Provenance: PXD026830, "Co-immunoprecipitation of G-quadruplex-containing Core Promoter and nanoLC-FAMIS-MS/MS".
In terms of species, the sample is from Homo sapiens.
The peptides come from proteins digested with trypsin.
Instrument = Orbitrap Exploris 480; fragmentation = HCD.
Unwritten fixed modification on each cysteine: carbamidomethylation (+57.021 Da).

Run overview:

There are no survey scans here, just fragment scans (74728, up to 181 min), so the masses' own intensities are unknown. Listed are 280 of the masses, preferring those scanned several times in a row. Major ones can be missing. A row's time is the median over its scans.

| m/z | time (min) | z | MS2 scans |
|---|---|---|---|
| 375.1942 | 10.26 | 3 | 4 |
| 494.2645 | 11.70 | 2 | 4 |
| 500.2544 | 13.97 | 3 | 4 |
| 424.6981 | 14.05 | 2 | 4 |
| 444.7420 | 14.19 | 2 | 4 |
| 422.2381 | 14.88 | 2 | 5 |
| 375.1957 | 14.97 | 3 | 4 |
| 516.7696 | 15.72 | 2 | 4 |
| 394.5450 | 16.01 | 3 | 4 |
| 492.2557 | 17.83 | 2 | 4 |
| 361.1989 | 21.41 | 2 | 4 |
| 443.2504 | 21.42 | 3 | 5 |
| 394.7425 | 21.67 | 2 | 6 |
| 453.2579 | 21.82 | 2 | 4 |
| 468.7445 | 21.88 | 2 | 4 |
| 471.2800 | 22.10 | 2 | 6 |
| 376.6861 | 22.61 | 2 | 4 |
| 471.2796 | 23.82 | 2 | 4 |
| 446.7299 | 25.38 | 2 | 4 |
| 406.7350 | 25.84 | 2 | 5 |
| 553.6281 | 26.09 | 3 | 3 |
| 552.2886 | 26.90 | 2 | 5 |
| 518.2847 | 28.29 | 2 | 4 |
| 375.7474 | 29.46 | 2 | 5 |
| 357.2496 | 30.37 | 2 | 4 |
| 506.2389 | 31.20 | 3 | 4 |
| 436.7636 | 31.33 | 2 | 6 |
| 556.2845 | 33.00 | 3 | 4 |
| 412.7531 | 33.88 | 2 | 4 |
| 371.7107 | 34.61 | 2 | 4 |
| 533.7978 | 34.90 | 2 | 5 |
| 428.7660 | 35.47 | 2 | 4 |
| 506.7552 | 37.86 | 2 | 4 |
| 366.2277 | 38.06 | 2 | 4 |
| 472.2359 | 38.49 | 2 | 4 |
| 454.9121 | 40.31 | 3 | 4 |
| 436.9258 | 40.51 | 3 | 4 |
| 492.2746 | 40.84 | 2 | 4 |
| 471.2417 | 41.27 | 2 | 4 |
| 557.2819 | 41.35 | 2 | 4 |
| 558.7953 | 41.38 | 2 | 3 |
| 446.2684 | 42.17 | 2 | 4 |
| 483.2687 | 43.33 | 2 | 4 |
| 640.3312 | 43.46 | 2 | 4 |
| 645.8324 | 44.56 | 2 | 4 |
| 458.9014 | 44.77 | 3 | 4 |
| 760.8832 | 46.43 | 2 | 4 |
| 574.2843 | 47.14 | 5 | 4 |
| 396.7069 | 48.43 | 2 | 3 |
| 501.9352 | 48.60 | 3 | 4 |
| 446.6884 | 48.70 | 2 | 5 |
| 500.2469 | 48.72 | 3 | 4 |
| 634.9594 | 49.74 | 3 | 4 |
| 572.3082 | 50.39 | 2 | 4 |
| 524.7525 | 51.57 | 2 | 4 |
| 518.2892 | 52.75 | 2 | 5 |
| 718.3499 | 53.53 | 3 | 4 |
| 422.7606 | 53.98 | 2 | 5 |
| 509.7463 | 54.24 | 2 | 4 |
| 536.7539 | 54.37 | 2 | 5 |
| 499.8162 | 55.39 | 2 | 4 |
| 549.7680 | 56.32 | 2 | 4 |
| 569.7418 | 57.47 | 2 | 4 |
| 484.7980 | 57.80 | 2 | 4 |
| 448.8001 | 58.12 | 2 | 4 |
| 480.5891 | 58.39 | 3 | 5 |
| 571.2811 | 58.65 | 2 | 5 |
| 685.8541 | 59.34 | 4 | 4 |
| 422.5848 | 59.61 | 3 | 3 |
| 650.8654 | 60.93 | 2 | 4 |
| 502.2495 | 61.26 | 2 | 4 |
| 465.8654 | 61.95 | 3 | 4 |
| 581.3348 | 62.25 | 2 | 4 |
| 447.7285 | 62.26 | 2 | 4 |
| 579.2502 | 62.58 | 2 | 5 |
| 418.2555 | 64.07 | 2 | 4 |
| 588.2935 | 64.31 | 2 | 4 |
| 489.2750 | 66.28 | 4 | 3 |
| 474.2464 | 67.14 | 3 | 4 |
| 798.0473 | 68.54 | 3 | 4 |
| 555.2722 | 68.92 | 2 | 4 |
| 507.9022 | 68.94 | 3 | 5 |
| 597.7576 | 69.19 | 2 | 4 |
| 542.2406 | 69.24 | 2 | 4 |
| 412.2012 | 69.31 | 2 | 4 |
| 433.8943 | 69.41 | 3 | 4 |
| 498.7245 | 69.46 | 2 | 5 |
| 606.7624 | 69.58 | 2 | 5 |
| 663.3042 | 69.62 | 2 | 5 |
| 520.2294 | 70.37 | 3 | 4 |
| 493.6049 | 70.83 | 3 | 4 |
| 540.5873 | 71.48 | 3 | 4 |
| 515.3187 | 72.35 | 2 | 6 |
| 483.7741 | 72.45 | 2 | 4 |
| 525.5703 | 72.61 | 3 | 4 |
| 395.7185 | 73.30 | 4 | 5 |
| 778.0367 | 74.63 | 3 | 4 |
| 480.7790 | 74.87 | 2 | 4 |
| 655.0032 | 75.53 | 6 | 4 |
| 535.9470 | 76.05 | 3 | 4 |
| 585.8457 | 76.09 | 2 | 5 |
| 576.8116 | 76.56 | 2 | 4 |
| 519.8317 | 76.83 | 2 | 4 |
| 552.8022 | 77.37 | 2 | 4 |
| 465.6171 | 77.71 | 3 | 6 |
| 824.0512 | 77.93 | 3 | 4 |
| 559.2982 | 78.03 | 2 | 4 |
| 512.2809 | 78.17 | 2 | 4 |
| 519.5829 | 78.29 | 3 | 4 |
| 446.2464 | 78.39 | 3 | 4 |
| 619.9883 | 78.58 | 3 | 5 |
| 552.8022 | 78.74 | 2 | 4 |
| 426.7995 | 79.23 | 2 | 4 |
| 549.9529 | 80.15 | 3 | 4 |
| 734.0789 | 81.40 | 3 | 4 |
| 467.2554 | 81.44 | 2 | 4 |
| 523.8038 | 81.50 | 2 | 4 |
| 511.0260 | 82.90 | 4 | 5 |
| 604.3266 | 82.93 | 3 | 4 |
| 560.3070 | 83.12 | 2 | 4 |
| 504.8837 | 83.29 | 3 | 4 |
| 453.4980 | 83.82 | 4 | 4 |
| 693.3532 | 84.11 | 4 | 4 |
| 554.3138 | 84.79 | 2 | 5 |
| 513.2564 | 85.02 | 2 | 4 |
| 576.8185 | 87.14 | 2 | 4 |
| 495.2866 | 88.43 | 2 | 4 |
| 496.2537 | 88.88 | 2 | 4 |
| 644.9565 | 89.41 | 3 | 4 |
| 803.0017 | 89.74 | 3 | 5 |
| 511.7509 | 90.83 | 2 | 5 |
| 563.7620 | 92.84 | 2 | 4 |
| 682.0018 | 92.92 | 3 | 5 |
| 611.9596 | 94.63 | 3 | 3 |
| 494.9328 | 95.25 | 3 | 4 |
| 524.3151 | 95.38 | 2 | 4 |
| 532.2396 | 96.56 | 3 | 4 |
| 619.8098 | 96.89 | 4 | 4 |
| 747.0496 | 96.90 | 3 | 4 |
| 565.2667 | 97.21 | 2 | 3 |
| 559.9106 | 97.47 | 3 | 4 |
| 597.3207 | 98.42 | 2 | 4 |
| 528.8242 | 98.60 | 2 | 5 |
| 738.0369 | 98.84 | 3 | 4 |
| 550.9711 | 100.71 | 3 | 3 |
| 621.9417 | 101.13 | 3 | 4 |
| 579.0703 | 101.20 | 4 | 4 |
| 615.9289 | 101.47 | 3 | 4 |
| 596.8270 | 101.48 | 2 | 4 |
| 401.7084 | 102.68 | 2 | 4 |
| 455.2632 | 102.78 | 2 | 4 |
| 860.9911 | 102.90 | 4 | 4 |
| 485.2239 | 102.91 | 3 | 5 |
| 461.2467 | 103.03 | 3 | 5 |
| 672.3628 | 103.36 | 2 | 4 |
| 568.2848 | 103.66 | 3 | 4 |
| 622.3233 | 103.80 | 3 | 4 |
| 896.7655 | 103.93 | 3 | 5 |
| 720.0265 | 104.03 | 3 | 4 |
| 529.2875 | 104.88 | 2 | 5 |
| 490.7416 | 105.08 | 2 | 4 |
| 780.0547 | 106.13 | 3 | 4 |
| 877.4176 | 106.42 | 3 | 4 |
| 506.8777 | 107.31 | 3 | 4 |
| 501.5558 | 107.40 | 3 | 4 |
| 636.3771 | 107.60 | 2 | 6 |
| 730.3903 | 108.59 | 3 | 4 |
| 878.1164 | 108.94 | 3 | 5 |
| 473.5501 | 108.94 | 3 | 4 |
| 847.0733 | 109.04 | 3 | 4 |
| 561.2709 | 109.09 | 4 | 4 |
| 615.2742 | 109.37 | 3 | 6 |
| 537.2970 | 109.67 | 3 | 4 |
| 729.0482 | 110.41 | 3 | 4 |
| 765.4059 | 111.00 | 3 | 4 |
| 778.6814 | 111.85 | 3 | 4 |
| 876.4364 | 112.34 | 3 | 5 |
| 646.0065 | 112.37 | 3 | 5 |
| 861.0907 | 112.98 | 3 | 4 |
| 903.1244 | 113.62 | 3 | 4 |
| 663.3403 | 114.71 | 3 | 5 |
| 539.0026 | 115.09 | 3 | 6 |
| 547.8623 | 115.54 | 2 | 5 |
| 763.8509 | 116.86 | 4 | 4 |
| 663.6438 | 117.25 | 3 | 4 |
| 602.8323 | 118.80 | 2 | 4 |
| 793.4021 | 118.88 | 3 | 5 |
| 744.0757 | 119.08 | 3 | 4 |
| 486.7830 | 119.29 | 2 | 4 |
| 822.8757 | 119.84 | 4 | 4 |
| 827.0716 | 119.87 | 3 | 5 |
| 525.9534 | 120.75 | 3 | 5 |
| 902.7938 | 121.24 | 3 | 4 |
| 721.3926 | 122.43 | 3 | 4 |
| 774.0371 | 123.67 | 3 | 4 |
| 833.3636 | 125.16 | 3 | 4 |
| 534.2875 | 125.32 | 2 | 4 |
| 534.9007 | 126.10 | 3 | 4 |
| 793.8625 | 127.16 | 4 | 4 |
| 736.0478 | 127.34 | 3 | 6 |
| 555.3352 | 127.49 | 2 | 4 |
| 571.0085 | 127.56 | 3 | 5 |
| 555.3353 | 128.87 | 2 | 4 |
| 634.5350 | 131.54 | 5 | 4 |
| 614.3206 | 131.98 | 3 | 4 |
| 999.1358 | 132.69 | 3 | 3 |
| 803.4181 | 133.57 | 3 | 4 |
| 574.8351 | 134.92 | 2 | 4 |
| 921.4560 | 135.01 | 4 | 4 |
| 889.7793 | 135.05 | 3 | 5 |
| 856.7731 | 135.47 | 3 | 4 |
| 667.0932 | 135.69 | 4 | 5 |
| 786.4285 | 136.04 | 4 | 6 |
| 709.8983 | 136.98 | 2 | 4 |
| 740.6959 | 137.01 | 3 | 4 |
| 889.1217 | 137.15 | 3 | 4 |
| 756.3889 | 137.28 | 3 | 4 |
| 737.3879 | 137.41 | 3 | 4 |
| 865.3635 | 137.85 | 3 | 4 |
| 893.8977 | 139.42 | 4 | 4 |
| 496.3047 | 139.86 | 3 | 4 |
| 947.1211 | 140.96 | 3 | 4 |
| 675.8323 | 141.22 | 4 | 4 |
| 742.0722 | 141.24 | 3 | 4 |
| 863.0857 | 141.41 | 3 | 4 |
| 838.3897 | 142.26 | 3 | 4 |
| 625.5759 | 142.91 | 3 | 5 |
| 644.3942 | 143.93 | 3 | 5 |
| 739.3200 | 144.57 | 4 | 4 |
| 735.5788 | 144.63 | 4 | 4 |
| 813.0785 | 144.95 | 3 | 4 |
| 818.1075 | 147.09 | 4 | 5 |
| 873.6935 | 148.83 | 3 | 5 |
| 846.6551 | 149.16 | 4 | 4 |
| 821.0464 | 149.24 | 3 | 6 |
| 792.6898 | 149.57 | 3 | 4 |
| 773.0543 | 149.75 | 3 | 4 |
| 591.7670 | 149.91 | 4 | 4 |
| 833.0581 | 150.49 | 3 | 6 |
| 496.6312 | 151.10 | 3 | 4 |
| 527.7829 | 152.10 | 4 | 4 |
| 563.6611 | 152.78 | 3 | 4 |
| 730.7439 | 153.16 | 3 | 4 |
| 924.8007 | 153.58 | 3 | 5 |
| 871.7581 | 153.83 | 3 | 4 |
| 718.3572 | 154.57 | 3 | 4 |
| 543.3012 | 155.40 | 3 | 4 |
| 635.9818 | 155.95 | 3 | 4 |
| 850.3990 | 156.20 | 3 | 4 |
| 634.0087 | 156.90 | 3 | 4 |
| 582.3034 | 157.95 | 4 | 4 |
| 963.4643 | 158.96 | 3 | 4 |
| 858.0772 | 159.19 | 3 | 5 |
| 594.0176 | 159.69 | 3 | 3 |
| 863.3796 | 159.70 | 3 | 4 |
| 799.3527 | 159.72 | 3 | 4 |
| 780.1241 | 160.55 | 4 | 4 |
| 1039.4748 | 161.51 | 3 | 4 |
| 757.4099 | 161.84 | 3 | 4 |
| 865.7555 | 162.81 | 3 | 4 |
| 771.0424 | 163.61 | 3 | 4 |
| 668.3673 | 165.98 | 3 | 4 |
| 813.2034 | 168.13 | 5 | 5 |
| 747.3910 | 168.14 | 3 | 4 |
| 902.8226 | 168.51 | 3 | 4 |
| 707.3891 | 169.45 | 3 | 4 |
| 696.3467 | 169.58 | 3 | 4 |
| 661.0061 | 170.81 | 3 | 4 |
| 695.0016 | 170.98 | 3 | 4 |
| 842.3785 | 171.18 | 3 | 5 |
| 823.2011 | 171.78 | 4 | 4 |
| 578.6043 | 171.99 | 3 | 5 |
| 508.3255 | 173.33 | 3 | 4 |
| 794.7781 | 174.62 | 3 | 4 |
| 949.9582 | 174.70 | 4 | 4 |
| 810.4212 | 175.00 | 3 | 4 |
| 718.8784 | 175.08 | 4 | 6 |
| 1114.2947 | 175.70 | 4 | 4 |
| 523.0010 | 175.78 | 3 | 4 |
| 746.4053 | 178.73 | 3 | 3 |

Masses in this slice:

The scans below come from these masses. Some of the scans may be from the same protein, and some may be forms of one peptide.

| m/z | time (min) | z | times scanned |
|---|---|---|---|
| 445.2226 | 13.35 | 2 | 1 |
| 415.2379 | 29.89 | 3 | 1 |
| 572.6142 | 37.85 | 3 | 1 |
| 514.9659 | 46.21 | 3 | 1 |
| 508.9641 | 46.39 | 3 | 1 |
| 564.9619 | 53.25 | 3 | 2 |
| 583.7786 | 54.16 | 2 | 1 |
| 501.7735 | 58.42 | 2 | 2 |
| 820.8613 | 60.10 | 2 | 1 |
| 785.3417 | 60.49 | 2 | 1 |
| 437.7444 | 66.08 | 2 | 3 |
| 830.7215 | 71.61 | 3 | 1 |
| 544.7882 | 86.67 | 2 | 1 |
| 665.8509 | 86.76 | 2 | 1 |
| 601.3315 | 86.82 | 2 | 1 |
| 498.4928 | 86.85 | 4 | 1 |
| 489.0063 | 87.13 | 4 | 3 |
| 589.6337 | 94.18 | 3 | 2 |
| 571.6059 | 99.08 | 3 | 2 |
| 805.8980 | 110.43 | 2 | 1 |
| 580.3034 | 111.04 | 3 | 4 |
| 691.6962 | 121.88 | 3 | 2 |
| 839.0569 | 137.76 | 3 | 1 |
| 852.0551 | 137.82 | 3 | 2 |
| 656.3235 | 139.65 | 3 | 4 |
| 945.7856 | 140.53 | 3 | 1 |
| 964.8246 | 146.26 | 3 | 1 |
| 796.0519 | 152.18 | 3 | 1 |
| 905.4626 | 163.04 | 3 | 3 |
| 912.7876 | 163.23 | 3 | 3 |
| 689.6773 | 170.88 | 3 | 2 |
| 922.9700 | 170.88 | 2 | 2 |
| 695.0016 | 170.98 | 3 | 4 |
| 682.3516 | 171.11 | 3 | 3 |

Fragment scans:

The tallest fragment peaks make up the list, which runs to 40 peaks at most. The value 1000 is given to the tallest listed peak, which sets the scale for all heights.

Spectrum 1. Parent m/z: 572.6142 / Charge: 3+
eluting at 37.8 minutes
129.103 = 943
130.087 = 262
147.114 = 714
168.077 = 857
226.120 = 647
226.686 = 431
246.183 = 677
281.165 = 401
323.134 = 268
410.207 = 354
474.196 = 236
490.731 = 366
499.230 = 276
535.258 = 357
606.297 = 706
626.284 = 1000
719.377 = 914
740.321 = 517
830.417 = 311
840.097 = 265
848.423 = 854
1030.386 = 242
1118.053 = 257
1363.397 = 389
Peak identities: 129.10: y1-H2O | 130.09: y1-NH3 | 147.11: y1 | 168.08: b2-H2O | 246.18: y2 | 281.17: b3-H2O | 410.21: b4-H2O | 499.23: b9^2 | 535.26: y4 | 606.30: y5 | 626.28: b6 | 719.38: y6 | 740.32: b7 | 830.42: y7-H2O | 848.42: y7
Top candidate: QGLET(-18.01)DNKELACEVK (45%); or QGLETD(-18.01)NKELACEVK (30%); or QGLE(-18.01)TDNKELACEVK (10%); or something unlisted (15%)

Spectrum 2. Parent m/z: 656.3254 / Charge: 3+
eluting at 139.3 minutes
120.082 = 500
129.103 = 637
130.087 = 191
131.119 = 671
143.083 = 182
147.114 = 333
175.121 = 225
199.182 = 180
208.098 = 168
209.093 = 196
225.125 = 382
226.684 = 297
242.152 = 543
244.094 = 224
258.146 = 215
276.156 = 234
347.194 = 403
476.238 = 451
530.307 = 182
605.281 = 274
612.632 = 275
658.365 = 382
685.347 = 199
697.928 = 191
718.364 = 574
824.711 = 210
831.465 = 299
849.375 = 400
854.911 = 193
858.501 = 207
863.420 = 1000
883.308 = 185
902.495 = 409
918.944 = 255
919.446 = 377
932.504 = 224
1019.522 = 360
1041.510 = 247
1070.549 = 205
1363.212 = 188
Peak identities: 129.10: y1-H2O | 130.09: y1-NH3 | 147.11: y1 | 225.13: b2-NH3 | 242.15: b2 | 258.15: y2-H2O | 276.16: y2 | 347.19: y3 | 476.24: y4 | 605.28: y5 | 718.36: y6 | 849.38: b7 | 854.91: y15-NH3^2 | 863.42: y15^2 | 918.94: y16-NH3^2 | 919.45: y16-NH3^2 13C | 932.50: y8 | 1019.52: y9
Top candidate: LQNELDNVSTLLEEAEK, carrying a sodium ion in place of a proton (+21.982 Da) at an undetermined site (90%)

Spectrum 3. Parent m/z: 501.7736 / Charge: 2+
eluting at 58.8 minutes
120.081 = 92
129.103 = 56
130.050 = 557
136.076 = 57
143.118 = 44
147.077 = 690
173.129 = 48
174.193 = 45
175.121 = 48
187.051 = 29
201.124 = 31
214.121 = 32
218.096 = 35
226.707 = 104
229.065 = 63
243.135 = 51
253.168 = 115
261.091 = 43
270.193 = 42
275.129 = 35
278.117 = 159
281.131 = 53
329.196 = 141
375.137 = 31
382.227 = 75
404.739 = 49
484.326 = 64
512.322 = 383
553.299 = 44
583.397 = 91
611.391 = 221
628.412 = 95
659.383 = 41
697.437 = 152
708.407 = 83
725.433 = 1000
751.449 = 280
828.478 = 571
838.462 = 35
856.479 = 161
Peak identities: 130.05: y1-NH3 | 147.08: y1 | 214.12: internal-VN | 243.14: internal-LE | 253.17: b2-NH3 | 261.09: y2-NH3 | 270.19: b2 | 278.12: y2 | 375.14: y3-NH3 | 484.33: a4 | 512.32: b4 | 583.40: a5 | 611.39: b5 | 697.44: a6 | 708.41: b6-NH3 | 725.43: b6 | 828.48: a7 | 838.46: b7-H2O | 856.48: b7
Top candidate: LRLEVNMQ (99%)

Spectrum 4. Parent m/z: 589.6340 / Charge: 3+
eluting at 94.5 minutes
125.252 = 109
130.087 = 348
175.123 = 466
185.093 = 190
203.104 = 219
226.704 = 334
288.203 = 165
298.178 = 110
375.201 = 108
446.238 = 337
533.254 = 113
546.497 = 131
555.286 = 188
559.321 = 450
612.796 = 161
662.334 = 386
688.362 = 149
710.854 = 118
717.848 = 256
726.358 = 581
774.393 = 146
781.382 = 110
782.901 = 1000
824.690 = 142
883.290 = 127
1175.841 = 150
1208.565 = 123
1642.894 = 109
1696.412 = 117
Peak identities: 185.09: b2-H2O | 203.10: b2 | 298.18: b3-H2O | 375.20: y3 | 446.24: y4 | 555.29: y10^2 | 559.32: y5 | 612.80: y11^2 | 662.33: y12^2 | 717.85: y13-NH3^2 | 726.36: y13^2 | 774.39: y14-NH3^2 | 781.38: y7 | 782.90: y14^2 | 1208.57: b11
Top candidate: TTLQVDTLNAELAAER with a sodium ion in place of a proton (+21.982 Da); the site is not settled (90%)

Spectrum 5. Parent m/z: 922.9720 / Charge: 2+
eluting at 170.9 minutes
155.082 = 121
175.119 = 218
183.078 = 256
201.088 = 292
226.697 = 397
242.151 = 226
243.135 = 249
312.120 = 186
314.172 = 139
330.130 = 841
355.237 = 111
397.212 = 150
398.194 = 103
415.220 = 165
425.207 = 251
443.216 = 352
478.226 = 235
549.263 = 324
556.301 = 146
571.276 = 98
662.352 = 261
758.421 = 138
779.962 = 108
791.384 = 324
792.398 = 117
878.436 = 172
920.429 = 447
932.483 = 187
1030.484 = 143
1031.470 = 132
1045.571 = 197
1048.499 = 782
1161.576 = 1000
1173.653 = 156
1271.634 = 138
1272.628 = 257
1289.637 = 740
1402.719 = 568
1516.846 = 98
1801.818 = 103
Peak identities: 175.12: y1 | 183.08: b2-H2O | 201.09: b2 | 242.15: internal-LQ | 243.14: internal-EI | 312.12: b3-H2O | 314.17: internal-AEI | 330.13: b3 | 355.24: internal-ILQ | 415.22: a4 | 425.21: b4-H2O | 443.22: b4 | 478.23: y4 | 549.26: y5 | 556.30: b5 | 662.35: y6 | 791.38: y7 | 920.43: y8 | 1030.48: y9-H2O | 1031.47: y9-NH3 | 1048.50: y9 | 1161.58: y10 | 1271.63: y11-H2O | 1289.64: y11 | 1402.72: y12
Top candidate: EAEILQLQEELASSER (90%)

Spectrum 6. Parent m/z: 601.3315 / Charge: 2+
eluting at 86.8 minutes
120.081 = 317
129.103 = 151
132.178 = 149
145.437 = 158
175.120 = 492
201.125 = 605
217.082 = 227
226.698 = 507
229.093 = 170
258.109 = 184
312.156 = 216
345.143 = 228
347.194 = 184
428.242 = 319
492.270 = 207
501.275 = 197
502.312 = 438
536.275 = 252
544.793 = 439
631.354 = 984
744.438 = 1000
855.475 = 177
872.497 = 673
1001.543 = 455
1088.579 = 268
Peak identities: 175.12: y1 | 201.13: b2 | 217.08: internal-SE | 258.11: internal-EQ | 312.16: b3-H2O | 345.14: internal-SEQ | 428.24: y7-NH3^2 | 492.27: y8-H2O^2 | 501.28: y8^2 | 502.31: y4 | 536.28: y9-NH3^2 | 544.79: y9^2 | 631.35: y5 | 744.44: y6 | 855.48: y7-NH3 | 872.50: y7 | 1001.54: y8 | 1088.58: y9
Top candidate: LSEQLEQAKR (99%)

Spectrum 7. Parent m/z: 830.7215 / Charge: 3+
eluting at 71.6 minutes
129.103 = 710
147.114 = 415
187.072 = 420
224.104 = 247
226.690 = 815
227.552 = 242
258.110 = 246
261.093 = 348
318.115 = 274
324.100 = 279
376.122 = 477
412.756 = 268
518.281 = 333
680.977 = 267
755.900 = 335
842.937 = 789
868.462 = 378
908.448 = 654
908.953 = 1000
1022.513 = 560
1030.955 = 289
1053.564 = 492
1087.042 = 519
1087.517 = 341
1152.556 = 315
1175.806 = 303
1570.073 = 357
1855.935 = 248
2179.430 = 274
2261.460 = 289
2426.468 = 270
Peak identities: 129.10: y1-H2O | 147.11: y1 | 187.07: b2 | 261.09: internal-ME | 318.12: b3 | 376.12: internal-DME | 518.28: y4 | 755.90: y13^2 | 842.94: y15^2 | 868.46: y7 | 908.45: y16^2 | 908.95: y16^2 13C | 1022.51: y18^2 | 1053.56: y9 | 1087.04: y19^2 | 1152.56: y20^2
Top candidate: ADMEDLMSSKDDVGKNVHELEK (90%)

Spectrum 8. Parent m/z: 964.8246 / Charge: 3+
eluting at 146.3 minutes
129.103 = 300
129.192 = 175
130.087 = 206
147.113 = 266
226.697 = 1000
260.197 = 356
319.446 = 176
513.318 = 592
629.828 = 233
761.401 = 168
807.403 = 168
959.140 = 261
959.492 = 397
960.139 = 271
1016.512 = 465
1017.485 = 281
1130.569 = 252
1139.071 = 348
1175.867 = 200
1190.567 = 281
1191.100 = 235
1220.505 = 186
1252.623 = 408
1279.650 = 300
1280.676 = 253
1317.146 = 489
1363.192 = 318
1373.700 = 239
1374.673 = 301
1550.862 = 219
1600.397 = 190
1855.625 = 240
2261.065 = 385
Peak identities: 129.10: y1-H2O | 130.09: y1-NH3 | 147.11: y1 | 260.20: y2 | 513.32: b4 | 807.40: b14^2 | 959.14: p-NH3^3 | 1016.51: b9 | 1190.57: y21^2 | 1252.62: b22^2 | 1279.65: y11 | 1317.15: b23^2 | 1373.70: b24^2
Top candidate: RKLDGETTDLQDQIAELQAQIDELK, carrying a sodium ion in place of a proton (+21.982 Da) at an undetermined site (40%); or something unlisted (60%)

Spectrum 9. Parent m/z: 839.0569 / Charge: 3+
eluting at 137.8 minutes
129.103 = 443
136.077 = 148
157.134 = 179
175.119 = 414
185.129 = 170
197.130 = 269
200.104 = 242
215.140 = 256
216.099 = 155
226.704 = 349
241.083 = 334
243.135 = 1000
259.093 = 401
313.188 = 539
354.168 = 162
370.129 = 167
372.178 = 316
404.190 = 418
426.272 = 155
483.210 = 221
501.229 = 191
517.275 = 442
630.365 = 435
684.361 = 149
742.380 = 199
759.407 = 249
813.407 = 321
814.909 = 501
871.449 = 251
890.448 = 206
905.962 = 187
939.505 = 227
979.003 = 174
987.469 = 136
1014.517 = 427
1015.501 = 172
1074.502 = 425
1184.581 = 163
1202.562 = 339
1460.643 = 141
Peak identities: 157.13: a2 | 175.12: y1 | 185.13: b2 | 200.10: internal-AQ | 215.14: internal-LE-CO | 216.10: internal-QS | 241.08: internal-EE-H2O | 243.14: internal-LE | 259.09: internal-EE | 313.19: b3 | 354.17: internal-LEE-H2O | 372.18: internal-LEE | 404.19: y3 | 426.27: b4 | 517.28: y4 | 630.37: y5 | 684.36: b6 | 742.38: y6-NH3 | 759.41: y6 | 813.41: b7 | 890.45: y7 | 987.47: y8 | 1074.50: y9 | 1184.58: b10 | 1202.56: y10 | 1460.64: y12
Top candidate: IAQLEEELEEEQSN(-17.03)MELLNDR (75%); or something unlisted (25%)

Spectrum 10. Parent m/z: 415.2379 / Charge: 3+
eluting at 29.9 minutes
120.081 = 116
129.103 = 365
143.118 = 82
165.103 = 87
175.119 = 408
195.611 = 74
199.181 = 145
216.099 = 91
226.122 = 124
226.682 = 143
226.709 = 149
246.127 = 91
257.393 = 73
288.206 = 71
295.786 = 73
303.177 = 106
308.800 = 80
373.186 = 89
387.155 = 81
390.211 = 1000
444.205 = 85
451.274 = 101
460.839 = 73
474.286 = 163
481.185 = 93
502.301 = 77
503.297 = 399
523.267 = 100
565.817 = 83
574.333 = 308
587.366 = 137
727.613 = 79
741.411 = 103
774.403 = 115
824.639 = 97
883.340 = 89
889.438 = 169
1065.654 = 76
Peak identities: 175.12: y1 | 195.61: y3^2 | 199.18: a2 | 216.10: internal-SQ | 303.18: y2 | 373.19: y3-NH3 | 390.21: y3 | 503.30: y4 | 565.82: y10^2 | 574.33: y5 | 741.41: b7 | 774.40: y7 | 889.44: y8
Top candidate: LLKDAEALSQR (99%)

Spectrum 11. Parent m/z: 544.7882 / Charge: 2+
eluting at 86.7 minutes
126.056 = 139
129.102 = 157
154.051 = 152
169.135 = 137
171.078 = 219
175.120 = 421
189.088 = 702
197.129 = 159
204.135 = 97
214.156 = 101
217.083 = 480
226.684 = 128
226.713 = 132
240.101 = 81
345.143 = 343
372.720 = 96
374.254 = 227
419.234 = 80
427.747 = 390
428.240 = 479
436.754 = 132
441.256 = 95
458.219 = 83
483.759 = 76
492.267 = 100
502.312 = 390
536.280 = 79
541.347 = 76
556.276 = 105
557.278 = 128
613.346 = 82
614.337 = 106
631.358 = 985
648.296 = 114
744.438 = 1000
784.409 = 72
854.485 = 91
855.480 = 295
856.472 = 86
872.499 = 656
Compared with scan 6, this peptide measures about 113.09 Da lighter. Shared peaks include that scan's y1, y4, y5, y6 and y7.
Peak identities: 175.12: y1 | 189.09: a2 | 217.08: b2 | 345.14: b3 | 372.72: y6^2 | 374.25: y3 | 427.75: y7-H2O^2 | 428.24: y7-NH3^2 | 436.75: y7^2 | 458.22: b4 | 492.27: y8-H2O^2 | 502.31: y4 | 536.28: p-NH3^2 | 613.35: y5-H2O | 614.34: y5-NH3 | 631.36: y5 | 744.44: y6 | 854.49: y7-H2O | 855.48: y7-NH3 | 872.50: y7
Top candidate: SEQLEQAKR (99%)

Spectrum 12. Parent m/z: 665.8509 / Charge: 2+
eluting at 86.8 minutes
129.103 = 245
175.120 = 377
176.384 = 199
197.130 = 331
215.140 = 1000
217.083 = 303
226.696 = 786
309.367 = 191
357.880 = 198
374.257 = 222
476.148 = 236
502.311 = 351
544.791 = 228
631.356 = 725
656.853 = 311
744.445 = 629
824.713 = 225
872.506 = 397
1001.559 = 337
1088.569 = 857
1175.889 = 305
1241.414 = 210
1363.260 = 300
Relative to scan 6, the neutral mass is about 129.04 Da heavier. Recurring here: scan 6's y1, y4, y5, y6, y7, y8, y9 and y9^2.
Peak identities: 175.12: y1 | 215.14: a2 | 217.08: internal-SE | 374.26: y3 | 502.31: y4 | 544.79: y9^2 | 631.36: y5 | 656.85: p-H2O^2 | 744.45: y6 | 872.51: y7 | 1001.56: y8 | 1088.57: y9
Top candidate: ELSEQLEQAKR (99%)

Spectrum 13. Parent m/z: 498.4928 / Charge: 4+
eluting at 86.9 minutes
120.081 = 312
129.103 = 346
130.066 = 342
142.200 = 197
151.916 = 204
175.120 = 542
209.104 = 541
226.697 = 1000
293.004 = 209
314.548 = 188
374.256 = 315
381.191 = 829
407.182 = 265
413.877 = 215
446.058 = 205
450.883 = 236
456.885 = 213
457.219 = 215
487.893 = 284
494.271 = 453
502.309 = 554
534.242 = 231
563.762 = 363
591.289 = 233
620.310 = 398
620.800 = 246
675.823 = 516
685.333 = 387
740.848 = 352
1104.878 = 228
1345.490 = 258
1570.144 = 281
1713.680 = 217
Compared with scan 12, the neutral mass is about 660.25 Da heavier. Shared peaks include scan 12's y1, y3 and y4.
Peak identities: 175.12: y1 | 209.10: b2 | 374.26: y3 | 381.19: b4 | 413.88: y10^3 | 456.89: y11^3 | 457.22: y11^3 13C | 494.27: b5 | 502.31: y4 | 563.76: y9^2 | 620.31: y10^2 | 675.82: y11-H2O^2
Top candidate: HATALEELSEQLEQAKR and a calcium ion in place of two protons (+37.947 Da), position not fixed by the fragments (90%)

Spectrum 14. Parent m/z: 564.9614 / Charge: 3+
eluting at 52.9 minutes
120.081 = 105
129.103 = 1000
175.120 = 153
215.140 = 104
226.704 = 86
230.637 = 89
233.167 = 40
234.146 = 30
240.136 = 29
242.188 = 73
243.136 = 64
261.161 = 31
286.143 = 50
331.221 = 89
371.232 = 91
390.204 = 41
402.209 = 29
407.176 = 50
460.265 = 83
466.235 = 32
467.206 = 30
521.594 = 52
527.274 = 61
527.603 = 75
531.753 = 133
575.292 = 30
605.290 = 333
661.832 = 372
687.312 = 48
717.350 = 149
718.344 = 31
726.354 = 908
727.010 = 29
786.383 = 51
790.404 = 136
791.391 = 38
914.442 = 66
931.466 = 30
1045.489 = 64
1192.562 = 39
Peak identities: 120.08: imm F | 175.12: y1 | 215.14: internal-EI-CO | 230.64: y3^2 | 233.17: internal-IF-CO | 234.15: b4-NH3^2 | 242.19: b2 | 243.14: internal-EI | 261.16: internal-IF | 331.22: y2 | 371.23: b3 | 390.20: internal-EIF | 402.21: y6^2 | 407.18: internal-FMQ | 460.27: y3 | 466.24: y7^2 | 527.27: y12^3 | 531.75: y8^2 | 575.29: y4 | 605.29: y9^2 | 661.83: y10^2 | 687.31: y5-NH3 | 717.35: y11-H2O^2 | 726.35: y11^2 | 786.38: y6-NH3 | 790.40: y12^2 | 914.44: y7-NH3 | 931.47: y7
Top candidate: LKEIFMQVEDERR (99%)

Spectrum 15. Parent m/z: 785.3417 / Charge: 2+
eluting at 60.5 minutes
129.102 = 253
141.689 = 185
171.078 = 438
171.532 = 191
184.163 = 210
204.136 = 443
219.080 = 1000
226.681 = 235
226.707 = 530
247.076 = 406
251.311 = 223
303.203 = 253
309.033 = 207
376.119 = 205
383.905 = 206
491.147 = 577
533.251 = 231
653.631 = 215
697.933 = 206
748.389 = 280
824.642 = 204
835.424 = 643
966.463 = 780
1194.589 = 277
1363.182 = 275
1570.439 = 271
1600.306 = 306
Peak identities: 129.10: y1-H2O | 204.14: y2 | 219.08: a2 | 247.08: b2 | 303.20: y3 | 376.12: b3 | 491.15: b4 | 748.39: y7 | 835.42: y8 | 966.46: y9 | 1194.59: y11
Top candidate: DMEDLMSSKDDVGK (99%)

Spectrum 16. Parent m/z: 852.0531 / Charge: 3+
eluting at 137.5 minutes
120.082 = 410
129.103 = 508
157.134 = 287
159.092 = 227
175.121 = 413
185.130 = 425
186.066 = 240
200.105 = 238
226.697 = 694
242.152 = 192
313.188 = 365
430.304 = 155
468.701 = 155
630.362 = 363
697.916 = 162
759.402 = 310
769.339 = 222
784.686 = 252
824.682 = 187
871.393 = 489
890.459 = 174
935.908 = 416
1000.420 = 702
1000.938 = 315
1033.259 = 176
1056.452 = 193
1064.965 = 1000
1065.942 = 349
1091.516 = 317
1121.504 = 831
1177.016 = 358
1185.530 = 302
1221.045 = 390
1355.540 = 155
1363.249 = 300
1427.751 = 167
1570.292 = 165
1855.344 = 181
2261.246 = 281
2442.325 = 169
Peak identities: 157.13: a2 | 175.12: y1 | 185.13: b2 | 200.11: internal-AQ | 242.15: internal-QL | 313.19: b3 | 630.36: y5 | 759.40: y6 | 871.39: y14^2 | 890.46: y7 | 935.91: y15^2 | 1000.42: y16^2 | 1056.45: y17-NH3^2 | 1064.97: y17^2 | 1091.52: y9 | 1121.50: y18^2 | 1177.02: y19-NH3^2 | 1185.53: y19^2 | 1221.05: y20^2
Top candidate: IAQLEEELEEEQSNMELLNDR with a sodium ion in place of a proton (+21.982 Da); the site is not settled (90%)

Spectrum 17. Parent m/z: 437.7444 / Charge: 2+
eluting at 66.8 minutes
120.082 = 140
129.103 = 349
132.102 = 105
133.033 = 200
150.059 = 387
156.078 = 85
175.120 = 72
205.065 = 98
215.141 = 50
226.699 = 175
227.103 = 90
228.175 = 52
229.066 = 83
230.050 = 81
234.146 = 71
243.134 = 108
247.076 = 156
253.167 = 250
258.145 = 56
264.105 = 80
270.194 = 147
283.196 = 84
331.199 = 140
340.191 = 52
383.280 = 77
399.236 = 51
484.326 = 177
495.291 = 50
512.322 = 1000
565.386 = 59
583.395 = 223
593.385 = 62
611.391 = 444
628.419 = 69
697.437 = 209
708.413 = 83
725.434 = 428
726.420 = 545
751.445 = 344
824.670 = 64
Compared with scan 3, this peptide measures about 128.06 Da lighter. The peaks in common include that scan's b2, b4, b5 and b6. Moved by the same mass: scan 3's y2 to 150.06 (y1 here).
Peak identities: 150.06: y1 | 215.14: internal-LE-CO | 243.13: internal-LE | 247.08: y2-NH3 | 253.17: b2-NH3 | 264.11: y2 | 270.19: b2 | 383.28: b3 | 399.24: internal-RLE | 484.33: a4 | 495.29: b4-NH3 | 512.32: b4 | 583.40: a5 | 593.39: b5-H2O | 611.39: b5 | 697.44: a6 | 708.41: b6-NH3 | 725.43: b6
Top candidate: LRLEVNM (98%)

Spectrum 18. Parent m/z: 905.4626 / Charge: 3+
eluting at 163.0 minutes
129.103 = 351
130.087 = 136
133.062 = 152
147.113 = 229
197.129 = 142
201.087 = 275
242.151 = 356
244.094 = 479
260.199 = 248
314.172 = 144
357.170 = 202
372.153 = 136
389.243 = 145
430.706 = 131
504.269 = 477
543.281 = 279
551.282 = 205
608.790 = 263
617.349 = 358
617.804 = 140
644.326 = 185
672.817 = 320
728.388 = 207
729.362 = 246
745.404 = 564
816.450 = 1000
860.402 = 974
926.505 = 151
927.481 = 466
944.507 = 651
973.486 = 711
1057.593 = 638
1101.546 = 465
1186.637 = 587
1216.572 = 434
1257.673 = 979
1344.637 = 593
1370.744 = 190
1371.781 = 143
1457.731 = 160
Peak identities: 129.10: y1-H2O | 130.09: y1-NH3 | 147.11: y1 | 201.09: internal-AE | 242.15: internal-LQ | 244.09: internal-QD | 260.20: y2 | 314.17: internal-IAE | 372.15: internal-QDQ | 389.24: y3 | 430.71: b8^2 | 504.27: y4 | 543.28: b5 | 551.28: b10^2 | 608.79: b11^2 | 617.35: y5 | 644.33: b6 | 672.82: b12^2 | 728.39: y6-NH3 | 729.36: b13^2 | 745.40: y6 | 816.45: y7 | 860.40: b8 | 926.51: y8-H2O | 927.48: y8-NH3 | 944.51: y8 | 973.49: b9 | 1057.59: y9 | 1101.55: b10 | 1186.64: y10 | 1216.57: b11 | 1257.67: y11 | 1344.64: b12 | 1370.74: y12 | 1457.73: b13
Top candidate: KLDGETTDLQDQIAELQAQIDELK (99%)

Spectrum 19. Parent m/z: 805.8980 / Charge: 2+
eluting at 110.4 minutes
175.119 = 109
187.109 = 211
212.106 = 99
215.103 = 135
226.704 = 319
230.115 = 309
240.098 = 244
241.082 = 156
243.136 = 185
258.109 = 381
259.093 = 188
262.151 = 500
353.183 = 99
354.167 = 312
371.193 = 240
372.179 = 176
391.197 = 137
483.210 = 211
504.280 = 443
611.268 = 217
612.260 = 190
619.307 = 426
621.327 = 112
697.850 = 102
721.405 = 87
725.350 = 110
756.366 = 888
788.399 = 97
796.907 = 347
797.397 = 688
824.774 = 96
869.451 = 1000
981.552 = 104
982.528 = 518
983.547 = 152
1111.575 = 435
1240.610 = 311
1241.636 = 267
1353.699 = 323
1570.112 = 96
Peak identities: 175.12: y1 | 230.12: a2 | 240.10: b2-H2O | 241.08: b2-NH3 | 243.14: internal-EL | 258.11: b2 | 259.09: internal-EE | 262.15: y2 | 353.18: b3-H2O | 354.17: b3-NH3 | 371.19: b3 | 372.18: internal-ELE | 391.20: y3 | 483.21: b4-NH3 | 504.28: y4 | 611.27: b5-H2O | 612.26: b5-NH3 | 619.31: y5 | 756.37: y6 | 796.91: p-H2O^2 | 797.40: p-NH3^2 | 869.45: y7 | 982.53: y8 | 1111.58: y9 | 1240.61: y10 | 1353.70: y11
Top candidate: QELEEILHDLESR (90%)

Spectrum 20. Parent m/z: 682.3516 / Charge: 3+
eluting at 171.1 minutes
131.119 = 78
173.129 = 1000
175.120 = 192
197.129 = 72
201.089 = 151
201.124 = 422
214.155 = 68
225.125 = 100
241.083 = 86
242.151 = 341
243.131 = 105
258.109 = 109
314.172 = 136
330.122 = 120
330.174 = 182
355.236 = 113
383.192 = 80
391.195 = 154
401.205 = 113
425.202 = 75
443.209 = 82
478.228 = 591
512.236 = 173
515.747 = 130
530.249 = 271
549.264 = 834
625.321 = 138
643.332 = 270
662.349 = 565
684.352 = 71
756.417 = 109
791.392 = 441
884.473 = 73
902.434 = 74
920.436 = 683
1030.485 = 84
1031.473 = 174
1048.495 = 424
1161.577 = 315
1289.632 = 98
Compared with scan 5, the neutral mass is about 200.10 Da heavier. Shared peaks include that scan's y4, y5, y6, y7, y8, y9, y10 and y11. Shifted by that mass: that scan's b4 to 643.33 (b6 here), b5 to 756.42 (b7 here).
Peak identities: 173.13: a2 | 175.12: y1 | 201.09: internal-EA | 201.12: b2 | 214.16: internal-LQ-CO | 242.15: internal-LQ | 258.11: internal-QE | 314.17: internal-LEA | 355.24: internal-ILQ | 383.19: b4-H2O | 391.20: y3 | 401.21: b4 | 478.23: y4 | 512.24: b5-H2O | 515.75: y9-H2O^2 | 530.25: b5 | 549.26: y5 | 625.32: b6-H2O | 643.33: b6 | 662.35: y6 | 756.42: b7 | 791.39: y7 | 884.47: b8 | 920.44: y8 | 1030.49: y9-H2O | 1031.47: y9-NH3 | 1048.50: y9 | 1161.58: y10 | 1289.63: y11
Top candidate: SLEAEILQLQEELASSER (99%)

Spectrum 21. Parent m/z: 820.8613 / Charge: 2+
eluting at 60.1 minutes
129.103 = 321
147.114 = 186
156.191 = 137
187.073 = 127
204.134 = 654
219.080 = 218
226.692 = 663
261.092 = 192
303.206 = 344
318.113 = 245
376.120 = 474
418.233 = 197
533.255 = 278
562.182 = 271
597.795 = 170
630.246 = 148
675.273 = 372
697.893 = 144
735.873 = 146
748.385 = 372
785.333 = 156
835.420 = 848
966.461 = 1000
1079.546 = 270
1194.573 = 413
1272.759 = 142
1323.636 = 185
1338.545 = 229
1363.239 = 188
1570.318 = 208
Relative to scan 15, this peptide measures about 71.04 Da heavier. The peaks in common include scan 15's y2, y3, y7, y8, y9 and y11. Shifted by that mass: that scan's b2 to 318.11 (b3 here), b4 to 562.18 (b5 here).
Peak identities: 129.10: y1-H2O | 147.11: y1 | 187.07: b2 | 204.13: y2 | 219.08: internal-MS | 261.09: internal-ME | 303.21: y3 | 318.11: b3 | 376.12: internal-DME | 418.23: y4 | 533.26: y5 | 562.18: b5 | 597.80: y11^2 | 675.27: b6 | 748.39: y7 | 785.33: y14^2 | 835.42: y8 | 966.46: y9 | 1079.55: y10 | 1194.57: y11 | 1323.64: y12 | 1338.55: b12
Top candidate: ADMEDLMSSKDDVGK (99%)

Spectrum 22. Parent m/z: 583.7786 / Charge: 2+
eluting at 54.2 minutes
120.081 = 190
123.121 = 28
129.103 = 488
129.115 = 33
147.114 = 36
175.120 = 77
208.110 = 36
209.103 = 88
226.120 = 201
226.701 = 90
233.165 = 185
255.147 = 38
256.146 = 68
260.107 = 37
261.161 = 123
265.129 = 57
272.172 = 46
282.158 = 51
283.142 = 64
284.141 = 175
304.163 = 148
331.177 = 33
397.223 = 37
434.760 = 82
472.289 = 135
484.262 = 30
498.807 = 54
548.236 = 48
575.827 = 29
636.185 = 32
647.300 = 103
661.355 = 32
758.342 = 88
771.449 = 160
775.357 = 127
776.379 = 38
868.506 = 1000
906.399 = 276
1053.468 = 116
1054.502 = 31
Peak identities: 120.08: imm F | 129.12: imm R | 175.12: y1 | 233.17: a2 | 261.16: b2 | 304.16: y2 | 548.24: y4 | 647.30: y5 | 758.34: y6-NH3 | 775.36: y6 | 906.40: y7 | 1053.47: y8
Top candidate: IFMQVEDER (99%)

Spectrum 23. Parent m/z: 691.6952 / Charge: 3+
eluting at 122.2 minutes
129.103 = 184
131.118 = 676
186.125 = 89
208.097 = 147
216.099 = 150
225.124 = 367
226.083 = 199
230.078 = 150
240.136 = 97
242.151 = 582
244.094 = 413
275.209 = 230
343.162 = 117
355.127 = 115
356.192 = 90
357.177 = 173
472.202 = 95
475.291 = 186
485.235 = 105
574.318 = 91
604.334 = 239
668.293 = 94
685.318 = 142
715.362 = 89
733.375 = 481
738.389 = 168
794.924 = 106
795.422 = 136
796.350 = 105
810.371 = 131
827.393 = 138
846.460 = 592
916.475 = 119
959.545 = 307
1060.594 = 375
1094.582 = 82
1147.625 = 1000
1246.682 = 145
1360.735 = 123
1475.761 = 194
Peak identities: 129.10: y1-H2O | 216.10: internal-NE-CO | 225.12: b2-NH3 | 226.08: internal-NE-H2O | 230.08: internal-DN | 242.15: b2 | 244.09: internal-NE | 275.21: y2 | 343.16: internal-LDN | 356.19: b3 | 357.18: internal-NEL | 472.20: internal-NELD | 475.29: y4 | 485.24: b4 | 574.32: y10^2 | 604.33: y5 | 715.36: y6-H2O | 733.38: y6 | 738.39: y13^2 | 794.92: y14^2 | 795.42: y14^2 13C | 810.37: b7-NH3 | 827.39: b7 | 846.46: y7 | 916.48: y16^2 | 959.55: y8 | 1060.59: y9 | 1147.63: y10 | 1246.68: y11 | 1360.74: y12 | 1475.76: y13
Top candidate: LQNELDNVSTLLEEAEKK (99%)

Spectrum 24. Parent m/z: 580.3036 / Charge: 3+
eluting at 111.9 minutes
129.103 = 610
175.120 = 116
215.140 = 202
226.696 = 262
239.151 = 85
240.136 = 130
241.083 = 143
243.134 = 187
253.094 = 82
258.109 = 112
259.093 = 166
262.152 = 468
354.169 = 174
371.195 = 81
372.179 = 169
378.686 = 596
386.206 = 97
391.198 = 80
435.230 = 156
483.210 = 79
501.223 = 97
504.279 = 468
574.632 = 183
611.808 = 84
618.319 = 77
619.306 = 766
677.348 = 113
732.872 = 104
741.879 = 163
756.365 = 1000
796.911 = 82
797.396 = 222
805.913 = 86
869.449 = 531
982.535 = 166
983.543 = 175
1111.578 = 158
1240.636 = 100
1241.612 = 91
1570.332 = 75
Compared with scan 19, this peptide measures about 128.11 Da heavier. The peaks in common include scan 19's y2, y3, y4, y5, y6, y7, y8 and y9. Moved by the same mass: that scan's b2 to 386.21 (b3 here).
Peak identities: 175.12: y1 | 215.14: internal-EL-CO | 239.15: b2-H2O | 240.14: b2-NH3 | 241.08: internal-EE-H2O | 243.13: internal-EL | 253.09: internal-HD | 258.11: internal-QE | 259.09: internal-EE | 262.15: y2 | 354.17: internal-ELE-H2O | 371.20: internal-QEL | 372.18: internal-ELE | 378.69: y6^2 | 386.21: b3 | 391.20: y3 | 435.23: y7^2 | 501.22: internal-ELEE | 504.28: y4 | 574.63: p-NH3^3 | 611.81: y10-H2O^2 | 618.32: b10^2 | 619.31: y5 | 732.87: y12-H2O^2 | 741.88: y12^2 | 756.37: y6 | 797.40: y13-NH3^2 | 805.91: y13^2 | 869.45: y7 | 982.54: y8 | 983.54: b8 | 1111.58: y9
Top candidate: KQELEEILHDLESR (99%)

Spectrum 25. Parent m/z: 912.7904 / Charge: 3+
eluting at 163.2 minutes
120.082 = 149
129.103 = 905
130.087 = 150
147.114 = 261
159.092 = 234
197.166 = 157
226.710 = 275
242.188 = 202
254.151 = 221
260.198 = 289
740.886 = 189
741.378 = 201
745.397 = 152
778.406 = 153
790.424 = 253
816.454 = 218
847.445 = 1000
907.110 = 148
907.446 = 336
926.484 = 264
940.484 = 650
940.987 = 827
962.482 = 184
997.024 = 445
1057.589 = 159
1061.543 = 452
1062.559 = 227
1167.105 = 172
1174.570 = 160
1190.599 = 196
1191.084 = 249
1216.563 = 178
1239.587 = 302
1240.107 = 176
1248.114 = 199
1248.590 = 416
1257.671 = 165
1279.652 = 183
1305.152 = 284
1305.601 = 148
Peak identities: 129.10: y1-H2O | 130.09: y1-NH3 | 147.11: y1 | 242.19: b2 | 260.20: y2 | 745.40: y6 | 816.45: y7 | 907.11: p-NH3^3 | 907.45: p-NH3^3 13C | 926.48: y8-H2O | 1057.59: y9 | 1174.57: b21^2 | 1190.60: y21^2 | 1216.56: b11 | 1239.59: y22-NH3^2 | 1248.11: y22^2 | 1279.65: y11
Top candidate: KLDGETTDLQDQIAELQAQIDELK with a sodium ion in place of a proton (+21.982 Da) (unlocalised) (40%); or something unlisted (60%)

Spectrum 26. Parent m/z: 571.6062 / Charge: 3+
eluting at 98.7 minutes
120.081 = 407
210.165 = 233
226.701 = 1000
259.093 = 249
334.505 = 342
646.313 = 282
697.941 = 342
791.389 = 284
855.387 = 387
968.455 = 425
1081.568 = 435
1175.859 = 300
Peak identities: 791.39: y13^2 | 855.39: y7 | 968.46: y8 | 1081.57: y9
Top candidate: MEEEILLLEDQNSK and a sodium ion in place of a proton (+21.982 Da), position not fixed by the fragments (40%); or something unlisted (60%)

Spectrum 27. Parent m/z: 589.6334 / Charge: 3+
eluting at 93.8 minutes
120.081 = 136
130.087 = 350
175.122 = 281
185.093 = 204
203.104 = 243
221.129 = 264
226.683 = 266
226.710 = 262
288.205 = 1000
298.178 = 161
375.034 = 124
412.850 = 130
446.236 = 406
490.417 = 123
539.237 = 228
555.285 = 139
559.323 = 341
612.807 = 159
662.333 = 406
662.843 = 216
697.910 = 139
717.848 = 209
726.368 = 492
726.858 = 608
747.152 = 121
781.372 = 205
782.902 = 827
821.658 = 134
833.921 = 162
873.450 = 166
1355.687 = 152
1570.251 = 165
The same precursor as scan 4. The peaks in common include that scan's y4, y5, y7, y10^2, y11^2, y12^2, y13^2 and y14^2.
Peak identities: 175.12: y1 | 185.09: b2-H2O | 203.10: b2 | 298.18: b3-H2O | 446.24: y4 | 555.29: y10^2 | 559.32: y5 | 612.81: y11^2 | 662.33: y12^2 | 717.85: y13-NH3^2 | 726.37: y13^2 | 781.37: y7 | 782.90: y14^2
Top candidate: TTLQVDTLNAELAAER with a sodium ion in place of a proton (+21.982 Da) (unlocalised) (90%)

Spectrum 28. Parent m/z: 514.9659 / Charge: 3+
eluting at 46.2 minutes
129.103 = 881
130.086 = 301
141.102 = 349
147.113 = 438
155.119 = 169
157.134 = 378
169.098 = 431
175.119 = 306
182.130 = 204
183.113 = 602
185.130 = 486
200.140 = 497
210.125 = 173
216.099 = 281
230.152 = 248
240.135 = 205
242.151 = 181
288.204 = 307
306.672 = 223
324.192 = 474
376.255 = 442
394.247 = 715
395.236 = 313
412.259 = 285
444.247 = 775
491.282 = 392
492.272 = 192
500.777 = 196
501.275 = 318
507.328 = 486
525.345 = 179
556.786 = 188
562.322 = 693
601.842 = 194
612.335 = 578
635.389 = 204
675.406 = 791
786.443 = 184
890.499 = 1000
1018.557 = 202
Peak identities: 129.10: y1-H2O | 130.09: y1-NH3 | 147.11: y1 | 157.13: internal-LA-CO | 185.13: internal-LA | 200.14: a2 | 210.13: b2-H2O | 216.10: internal-QS | 230.15: internal-TK | 242.15: internal-LQ | 324.19: b3-NH3 | 376.26: y3 | 394.25: b4-H2O | 412.26: b4 | 491.28: y4 | 500.78: y9-H2O^2 | 501.28: y9-NH3^2 | 507.33: b5-H2O | 525.35: b5 | 562.32: y5 | 601.84: y11^2 | 635.39: b6-H2O | 675.41: y6 | 786.44: y7-NH3 | 890.50: y8 | 1018.56: y9
Top candidate: QVLALQSQLADTKK (99%)

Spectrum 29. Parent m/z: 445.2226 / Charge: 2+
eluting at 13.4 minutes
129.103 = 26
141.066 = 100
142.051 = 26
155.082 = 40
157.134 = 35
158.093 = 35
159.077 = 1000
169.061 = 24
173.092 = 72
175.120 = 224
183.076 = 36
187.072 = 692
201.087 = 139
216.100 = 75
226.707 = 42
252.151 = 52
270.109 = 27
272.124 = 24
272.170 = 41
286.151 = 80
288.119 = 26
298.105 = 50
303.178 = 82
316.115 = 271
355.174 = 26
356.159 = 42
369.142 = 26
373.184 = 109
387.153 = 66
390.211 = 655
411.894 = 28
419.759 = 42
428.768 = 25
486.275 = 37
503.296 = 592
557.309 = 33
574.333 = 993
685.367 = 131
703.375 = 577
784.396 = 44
Compared with scan 10, the neutral mass is about 354.26 Da lighter. The peaks in common include scan 10's y1, y2, y3, y4 and y5. Shifted by that mass: scan 10's b7 to 387.15 (b4 here).
Peak identities: 158.09: y1-NH3 | 159.08: a2 | 169.06: b2-H2O | 173.09: internal-AE-CO | 175.12: y1 | 183.08: internal-AE-H2O | 187.07: b2 | 201.09: internal-AE | 216.10: internal-SQ | 252.15: y4^2 | 272.12: internal-AEA | 286.15: y2-NH3 | 288.12: a3 | 298.11: b3-H2O | 303.18: y2 | 316.12: b3 | 369.14: b4-H2O | 373.18: y3-NH3 | 387.15: b4 | 390.21: y3 | 503.30: y4 | 557.31: y5-NH3 | 574.33: y5 | 685.37: y6-H2O | 703.38: y6
Top candidate: DAEALSQR (99%)

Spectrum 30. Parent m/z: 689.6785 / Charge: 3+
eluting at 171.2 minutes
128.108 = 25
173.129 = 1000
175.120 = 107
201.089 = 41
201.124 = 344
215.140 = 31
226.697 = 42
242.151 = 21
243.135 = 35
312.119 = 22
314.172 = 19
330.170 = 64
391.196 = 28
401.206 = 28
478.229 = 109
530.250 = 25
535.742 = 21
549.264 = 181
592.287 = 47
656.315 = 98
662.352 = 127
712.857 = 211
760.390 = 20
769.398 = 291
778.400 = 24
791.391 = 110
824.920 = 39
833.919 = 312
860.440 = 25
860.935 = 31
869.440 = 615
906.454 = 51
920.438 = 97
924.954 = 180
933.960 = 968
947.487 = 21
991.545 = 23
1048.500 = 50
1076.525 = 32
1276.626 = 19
Peak identities: -
Top candidate: unidentified

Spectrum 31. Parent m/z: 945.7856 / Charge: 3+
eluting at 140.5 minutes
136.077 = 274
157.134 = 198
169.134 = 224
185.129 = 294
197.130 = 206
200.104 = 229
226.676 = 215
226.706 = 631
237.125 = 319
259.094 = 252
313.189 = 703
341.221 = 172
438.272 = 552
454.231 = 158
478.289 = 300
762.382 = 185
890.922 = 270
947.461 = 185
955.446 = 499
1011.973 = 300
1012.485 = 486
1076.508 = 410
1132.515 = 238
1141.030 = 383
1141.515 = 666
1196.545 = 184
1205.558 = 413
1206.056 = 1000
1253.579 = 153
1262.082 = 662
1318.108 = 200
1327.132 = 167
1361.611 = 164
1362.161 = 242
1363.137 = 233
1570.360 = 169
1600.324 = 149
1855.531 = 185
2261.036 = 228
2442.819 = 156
Relative to scan 16, this peptide measures about 281.20 Da heavier. Recurring here: scan 16's b2 and b3. Shifted by that mass, divided by the ion's charge: that scan's y14^2 to 1011.97 (y16^2 here), y15^2 to 1076.51 (y17^2 here), y16^2 to 1141.03 (y18^2 here), y17^2 to 1205.56 (y19^2 here), y18^2 to 1262.08 (y20^2 here).
Peak identities: 157.13: a2 | 185.13: b2 | 200.10: internal-AQ | 259.09: internal-EE | 313.19: b3 | 341.22: internal-LLN | 478.29: y3 | 890.92: y14^2 | 955.45: y15^2 | 1011.97: y16^2 | 1076.51: y17^2 | 1132.52: y18-NH3^2 | 1141.03: y18^2 | 1196.55: y19-H2O^2 | 1205.56: y19^2 | 1206.06: y19^2 13C | 1253.58: y20-NH3^2 | 1262.08: y20^2
Top candidate: IAQLEEELEEEQSNMELLNDRFR (90%)

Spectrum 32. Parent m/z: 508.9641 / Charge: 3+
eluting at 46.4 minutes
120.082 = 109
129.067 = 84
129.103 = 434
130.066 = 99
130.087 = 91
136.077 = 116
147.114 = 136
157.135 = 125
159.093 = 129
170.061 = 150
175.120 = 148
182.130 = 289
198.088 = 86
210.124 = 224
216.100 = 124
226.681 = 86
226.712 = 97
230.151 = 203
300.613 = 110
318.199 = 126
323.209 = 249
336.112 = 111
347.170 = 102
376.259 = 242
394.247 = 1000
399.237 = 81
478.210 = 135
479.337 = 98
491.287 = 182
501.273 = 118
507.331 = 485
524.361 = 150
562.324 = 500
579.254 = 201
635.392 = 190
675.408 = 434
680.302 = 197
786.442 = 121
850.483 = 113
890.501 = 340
Peak identities: -
Top candidate: no confident match

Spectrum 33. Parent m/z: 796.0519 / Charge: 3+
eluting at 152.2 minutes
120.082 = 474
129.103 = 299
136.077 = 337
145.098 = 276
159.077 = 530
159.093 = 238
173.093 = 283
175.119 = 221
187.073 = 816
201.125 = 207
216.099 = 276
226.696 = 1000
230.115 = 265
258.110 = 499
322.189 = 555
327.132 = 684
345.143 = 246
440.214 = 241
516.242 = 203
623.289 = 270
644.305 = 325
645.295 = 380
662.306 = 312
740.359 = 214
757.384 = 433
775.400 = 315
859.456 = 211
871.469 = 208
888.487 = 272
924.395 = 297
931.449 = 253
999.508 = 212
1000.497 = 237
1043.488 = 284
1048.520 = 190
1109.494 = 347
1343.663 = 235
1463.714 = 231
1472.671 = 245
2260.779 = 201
Peak identities: -
Top candidate: none found

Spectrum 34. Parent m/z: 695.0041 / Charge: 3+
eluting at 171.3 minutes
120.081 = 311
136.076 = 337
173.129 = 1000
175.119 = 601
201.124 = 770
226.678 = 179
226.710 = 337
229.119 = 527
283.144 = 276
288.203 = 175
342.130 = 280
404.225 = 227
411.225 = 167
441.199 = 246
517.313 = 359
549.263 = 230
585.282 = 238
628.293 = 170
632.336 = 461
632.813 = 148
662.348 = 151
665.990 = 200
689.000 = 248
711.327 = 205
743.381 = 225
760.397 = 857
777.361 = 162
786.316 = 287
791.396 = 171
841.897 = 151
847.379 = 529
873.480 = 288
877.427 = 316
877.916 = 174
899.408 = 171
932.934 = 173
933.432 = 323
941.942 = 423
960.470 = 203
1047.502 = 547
Peak identities: -
Top candidate: unidentified

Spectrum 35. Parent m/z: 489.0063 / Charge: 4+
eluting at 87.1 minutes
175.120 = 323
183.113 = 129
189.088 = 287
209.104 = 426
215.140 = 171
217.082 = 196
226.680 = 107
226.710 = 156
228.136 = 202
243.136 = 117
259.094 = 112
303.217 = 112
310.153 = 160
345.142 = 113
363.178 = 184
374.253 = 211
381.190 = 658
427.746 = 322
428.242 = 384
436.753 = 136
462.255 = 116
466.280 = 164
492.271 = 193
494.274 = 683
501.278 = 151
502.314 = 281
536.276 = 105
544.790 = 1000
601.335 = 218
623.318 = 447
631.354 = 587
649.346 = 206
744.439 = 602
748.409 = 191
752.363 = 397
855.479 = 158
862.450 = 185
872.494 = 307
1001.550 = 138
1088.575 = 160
Against scan 13, this peptide measures about 37.95 Da lighter. Recurring here: that scan's b2, b4, b5, y1, y3 and y4. Moved by the same mass, divided by the ion's charge: that scan's y9^2 to 544.79, y10^2 to 601.34.
Peak identities: 175.12: y1 | 189.09: internal-SE-CO | 209.10: b2 | 215.14: internal-LE-CO | 217.08: internal-SE | 243.14: internal-LE | 259.09: internal-EE | 303.22: y2 | 310.15: b3 | 345.14: internal-SEQ | 363.18: b4-H2O | 374.25: y3 | 381.19: b4 | 427.75: y7-H2O^2 | 428.24: y7-NH3^2 | 436.75: y7^2 | 466.28: a5 | 492.27: y8-H2O^2 | 494.27: b5 | 501.28: y8^2 | 502.31: y4 | 536.28: y9-NH3^2 | 544.79: y9^2 | 601.34: y10^2 | 623.32: b6 | 631.35: y5 | 744.44: y6 | 752.36: b7 | 855.48: y7-NH3 | 872.49: y7 | 1001.55: y8 | 1088.58: y9
Top candidate: HATALEELSEQLEQAKR (99%)

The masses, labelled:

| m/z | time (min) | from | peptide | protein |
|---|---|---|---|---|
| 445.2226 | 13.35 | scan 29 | DAEALSQR | MYH10 |
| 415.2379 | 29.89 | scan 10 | LLKDAEALSQR | MYH10 |
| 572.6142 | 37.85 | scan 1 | QGLET(-18.01)DNKELACEVK (site uncertain) | MYH10 |
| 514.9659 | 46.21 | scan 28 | QVLALQSQLADTKK | MYH10 |
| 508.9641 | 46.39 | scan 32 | not assigned | - |
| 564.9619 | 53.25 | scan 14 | LKEIFMQVEDERR | MYH10 |
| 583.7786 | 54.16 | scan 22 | IFMQVEDER | MYH10 |
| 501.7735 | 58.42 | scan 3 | LRLEVNMQ | MYH10 (or a close relative) |
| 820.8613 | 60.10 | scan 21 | ADMEDLMSSKDDVGK | MYH10 |
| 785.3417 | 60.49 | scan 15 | DMEDLMSSKDDVGK | MYH10 |
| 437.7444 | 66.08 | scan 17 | LRLEVNM | MYH10 (or a close relative) |
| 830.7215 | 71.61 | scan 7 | ADMEDLMSSKDDVGKNVHELEK | MYH10 |
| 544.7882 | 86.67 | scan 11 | SEQLEQAKR | MYH10 |
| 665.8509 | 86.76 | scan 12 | ELSEQLEQAKR | MYH10 |
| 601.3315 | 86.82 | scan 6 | LSEQLEQAKR | MYH10 |
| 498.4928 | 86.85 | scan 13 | HATALEELSEQLEQAKR plus a calcium ion in place of two protons (+37.947 Da), site not determined | MYH10 |
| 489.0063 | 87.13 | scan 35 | HATALEELSEQLEQAKR | MYH10 |
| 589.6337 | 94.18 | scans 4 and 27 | TTLQVDTLNAELAAER, carrying a sodium ion in place of a proton (+21.982 Da) at an undetermined site | MYH10 |
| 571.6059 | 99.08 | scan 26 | MEEEILLLEDQNSK + a sodium ion in place of a proton (+21.982 Da) (site open) (only a guess) | MYH10, if the peptide is right |
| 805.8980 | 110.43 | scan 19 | QELEEILHDLESR | MYH10 |
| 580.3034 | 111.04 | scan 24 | KQELEEILHDLESR | MYH10 |
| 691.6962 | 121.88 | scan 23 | LQNELDNVSTLLEEAEKK | MYH10 |
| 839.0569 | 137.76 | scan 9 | IAQLEEELEEEQSN(-17.03)MELLNDR (uncertain) | MYH10, if the peptide is right |
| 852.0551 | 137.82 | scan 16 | IAQLEEELEEEQSNMELLNDR plus a sodium ion in place of a proton (+21.982 Da), site not determined | MYH10 |
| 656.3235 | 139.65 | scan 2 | LQNELDNVSTLLEEAEK with a sodium ion in place of a proton (+21.982 Da); the site is not settled | MYH10 |
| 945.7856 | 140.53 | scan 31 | IAQLEEELEEEQSNMELLNDRFR | MYH10 |
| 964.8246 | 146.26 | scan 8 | RKLDGETTDLQDQIAELQAQIDELK, carrying a sodium ion in place of a proton (+21.982 Da) at an undetermined site (only a guess) | MYH10, if the peptide is right |
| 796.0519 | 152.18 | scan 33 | not assigned | - |
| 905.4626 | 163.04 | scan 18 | KLDGETTDLQDQIAELQAQIDELK | MYH10 |
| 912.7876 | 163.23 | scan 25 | KLDGETTDLQDQIAELQAQIDELK with a sodium ion in place of a proton (+21.982 Da); the site is not settled (only a guess) | MYH10, if the peptide is right |
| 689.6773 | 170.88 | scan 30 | not assigned | - |
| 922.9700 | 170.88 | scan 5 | EAEILQLQEELASSER | MYH10 |
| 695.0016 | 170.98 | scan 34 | not assigned | - |
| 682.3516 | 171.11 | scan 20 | SLEAEILQLQEELASSER | MYH10 |

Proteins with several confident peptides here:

- Scans 1, 2, 3, 4, 5, 6, 7, 10, 11, 12, 13, 14, 15, 16, 17, 18, 19, 20, 21, 22, 23, 24, 27, 28, 29, 31 and 35: 25 peptides of Myosin-10 (MYH10, P35580). These scans cover residues 917-930, 1059-1082, 1201-1217, 1227-1241, 1285-1302, 1365-1378, 1397-1407, 1511-1532, 1563-1570, 1684-1701, 1738-1760, 1762-1777 and 1851-1863 of its 1976 residues. 2 of the peptides could also come from a close relative. Scans 8, 9, 25 and 26 may belong here too.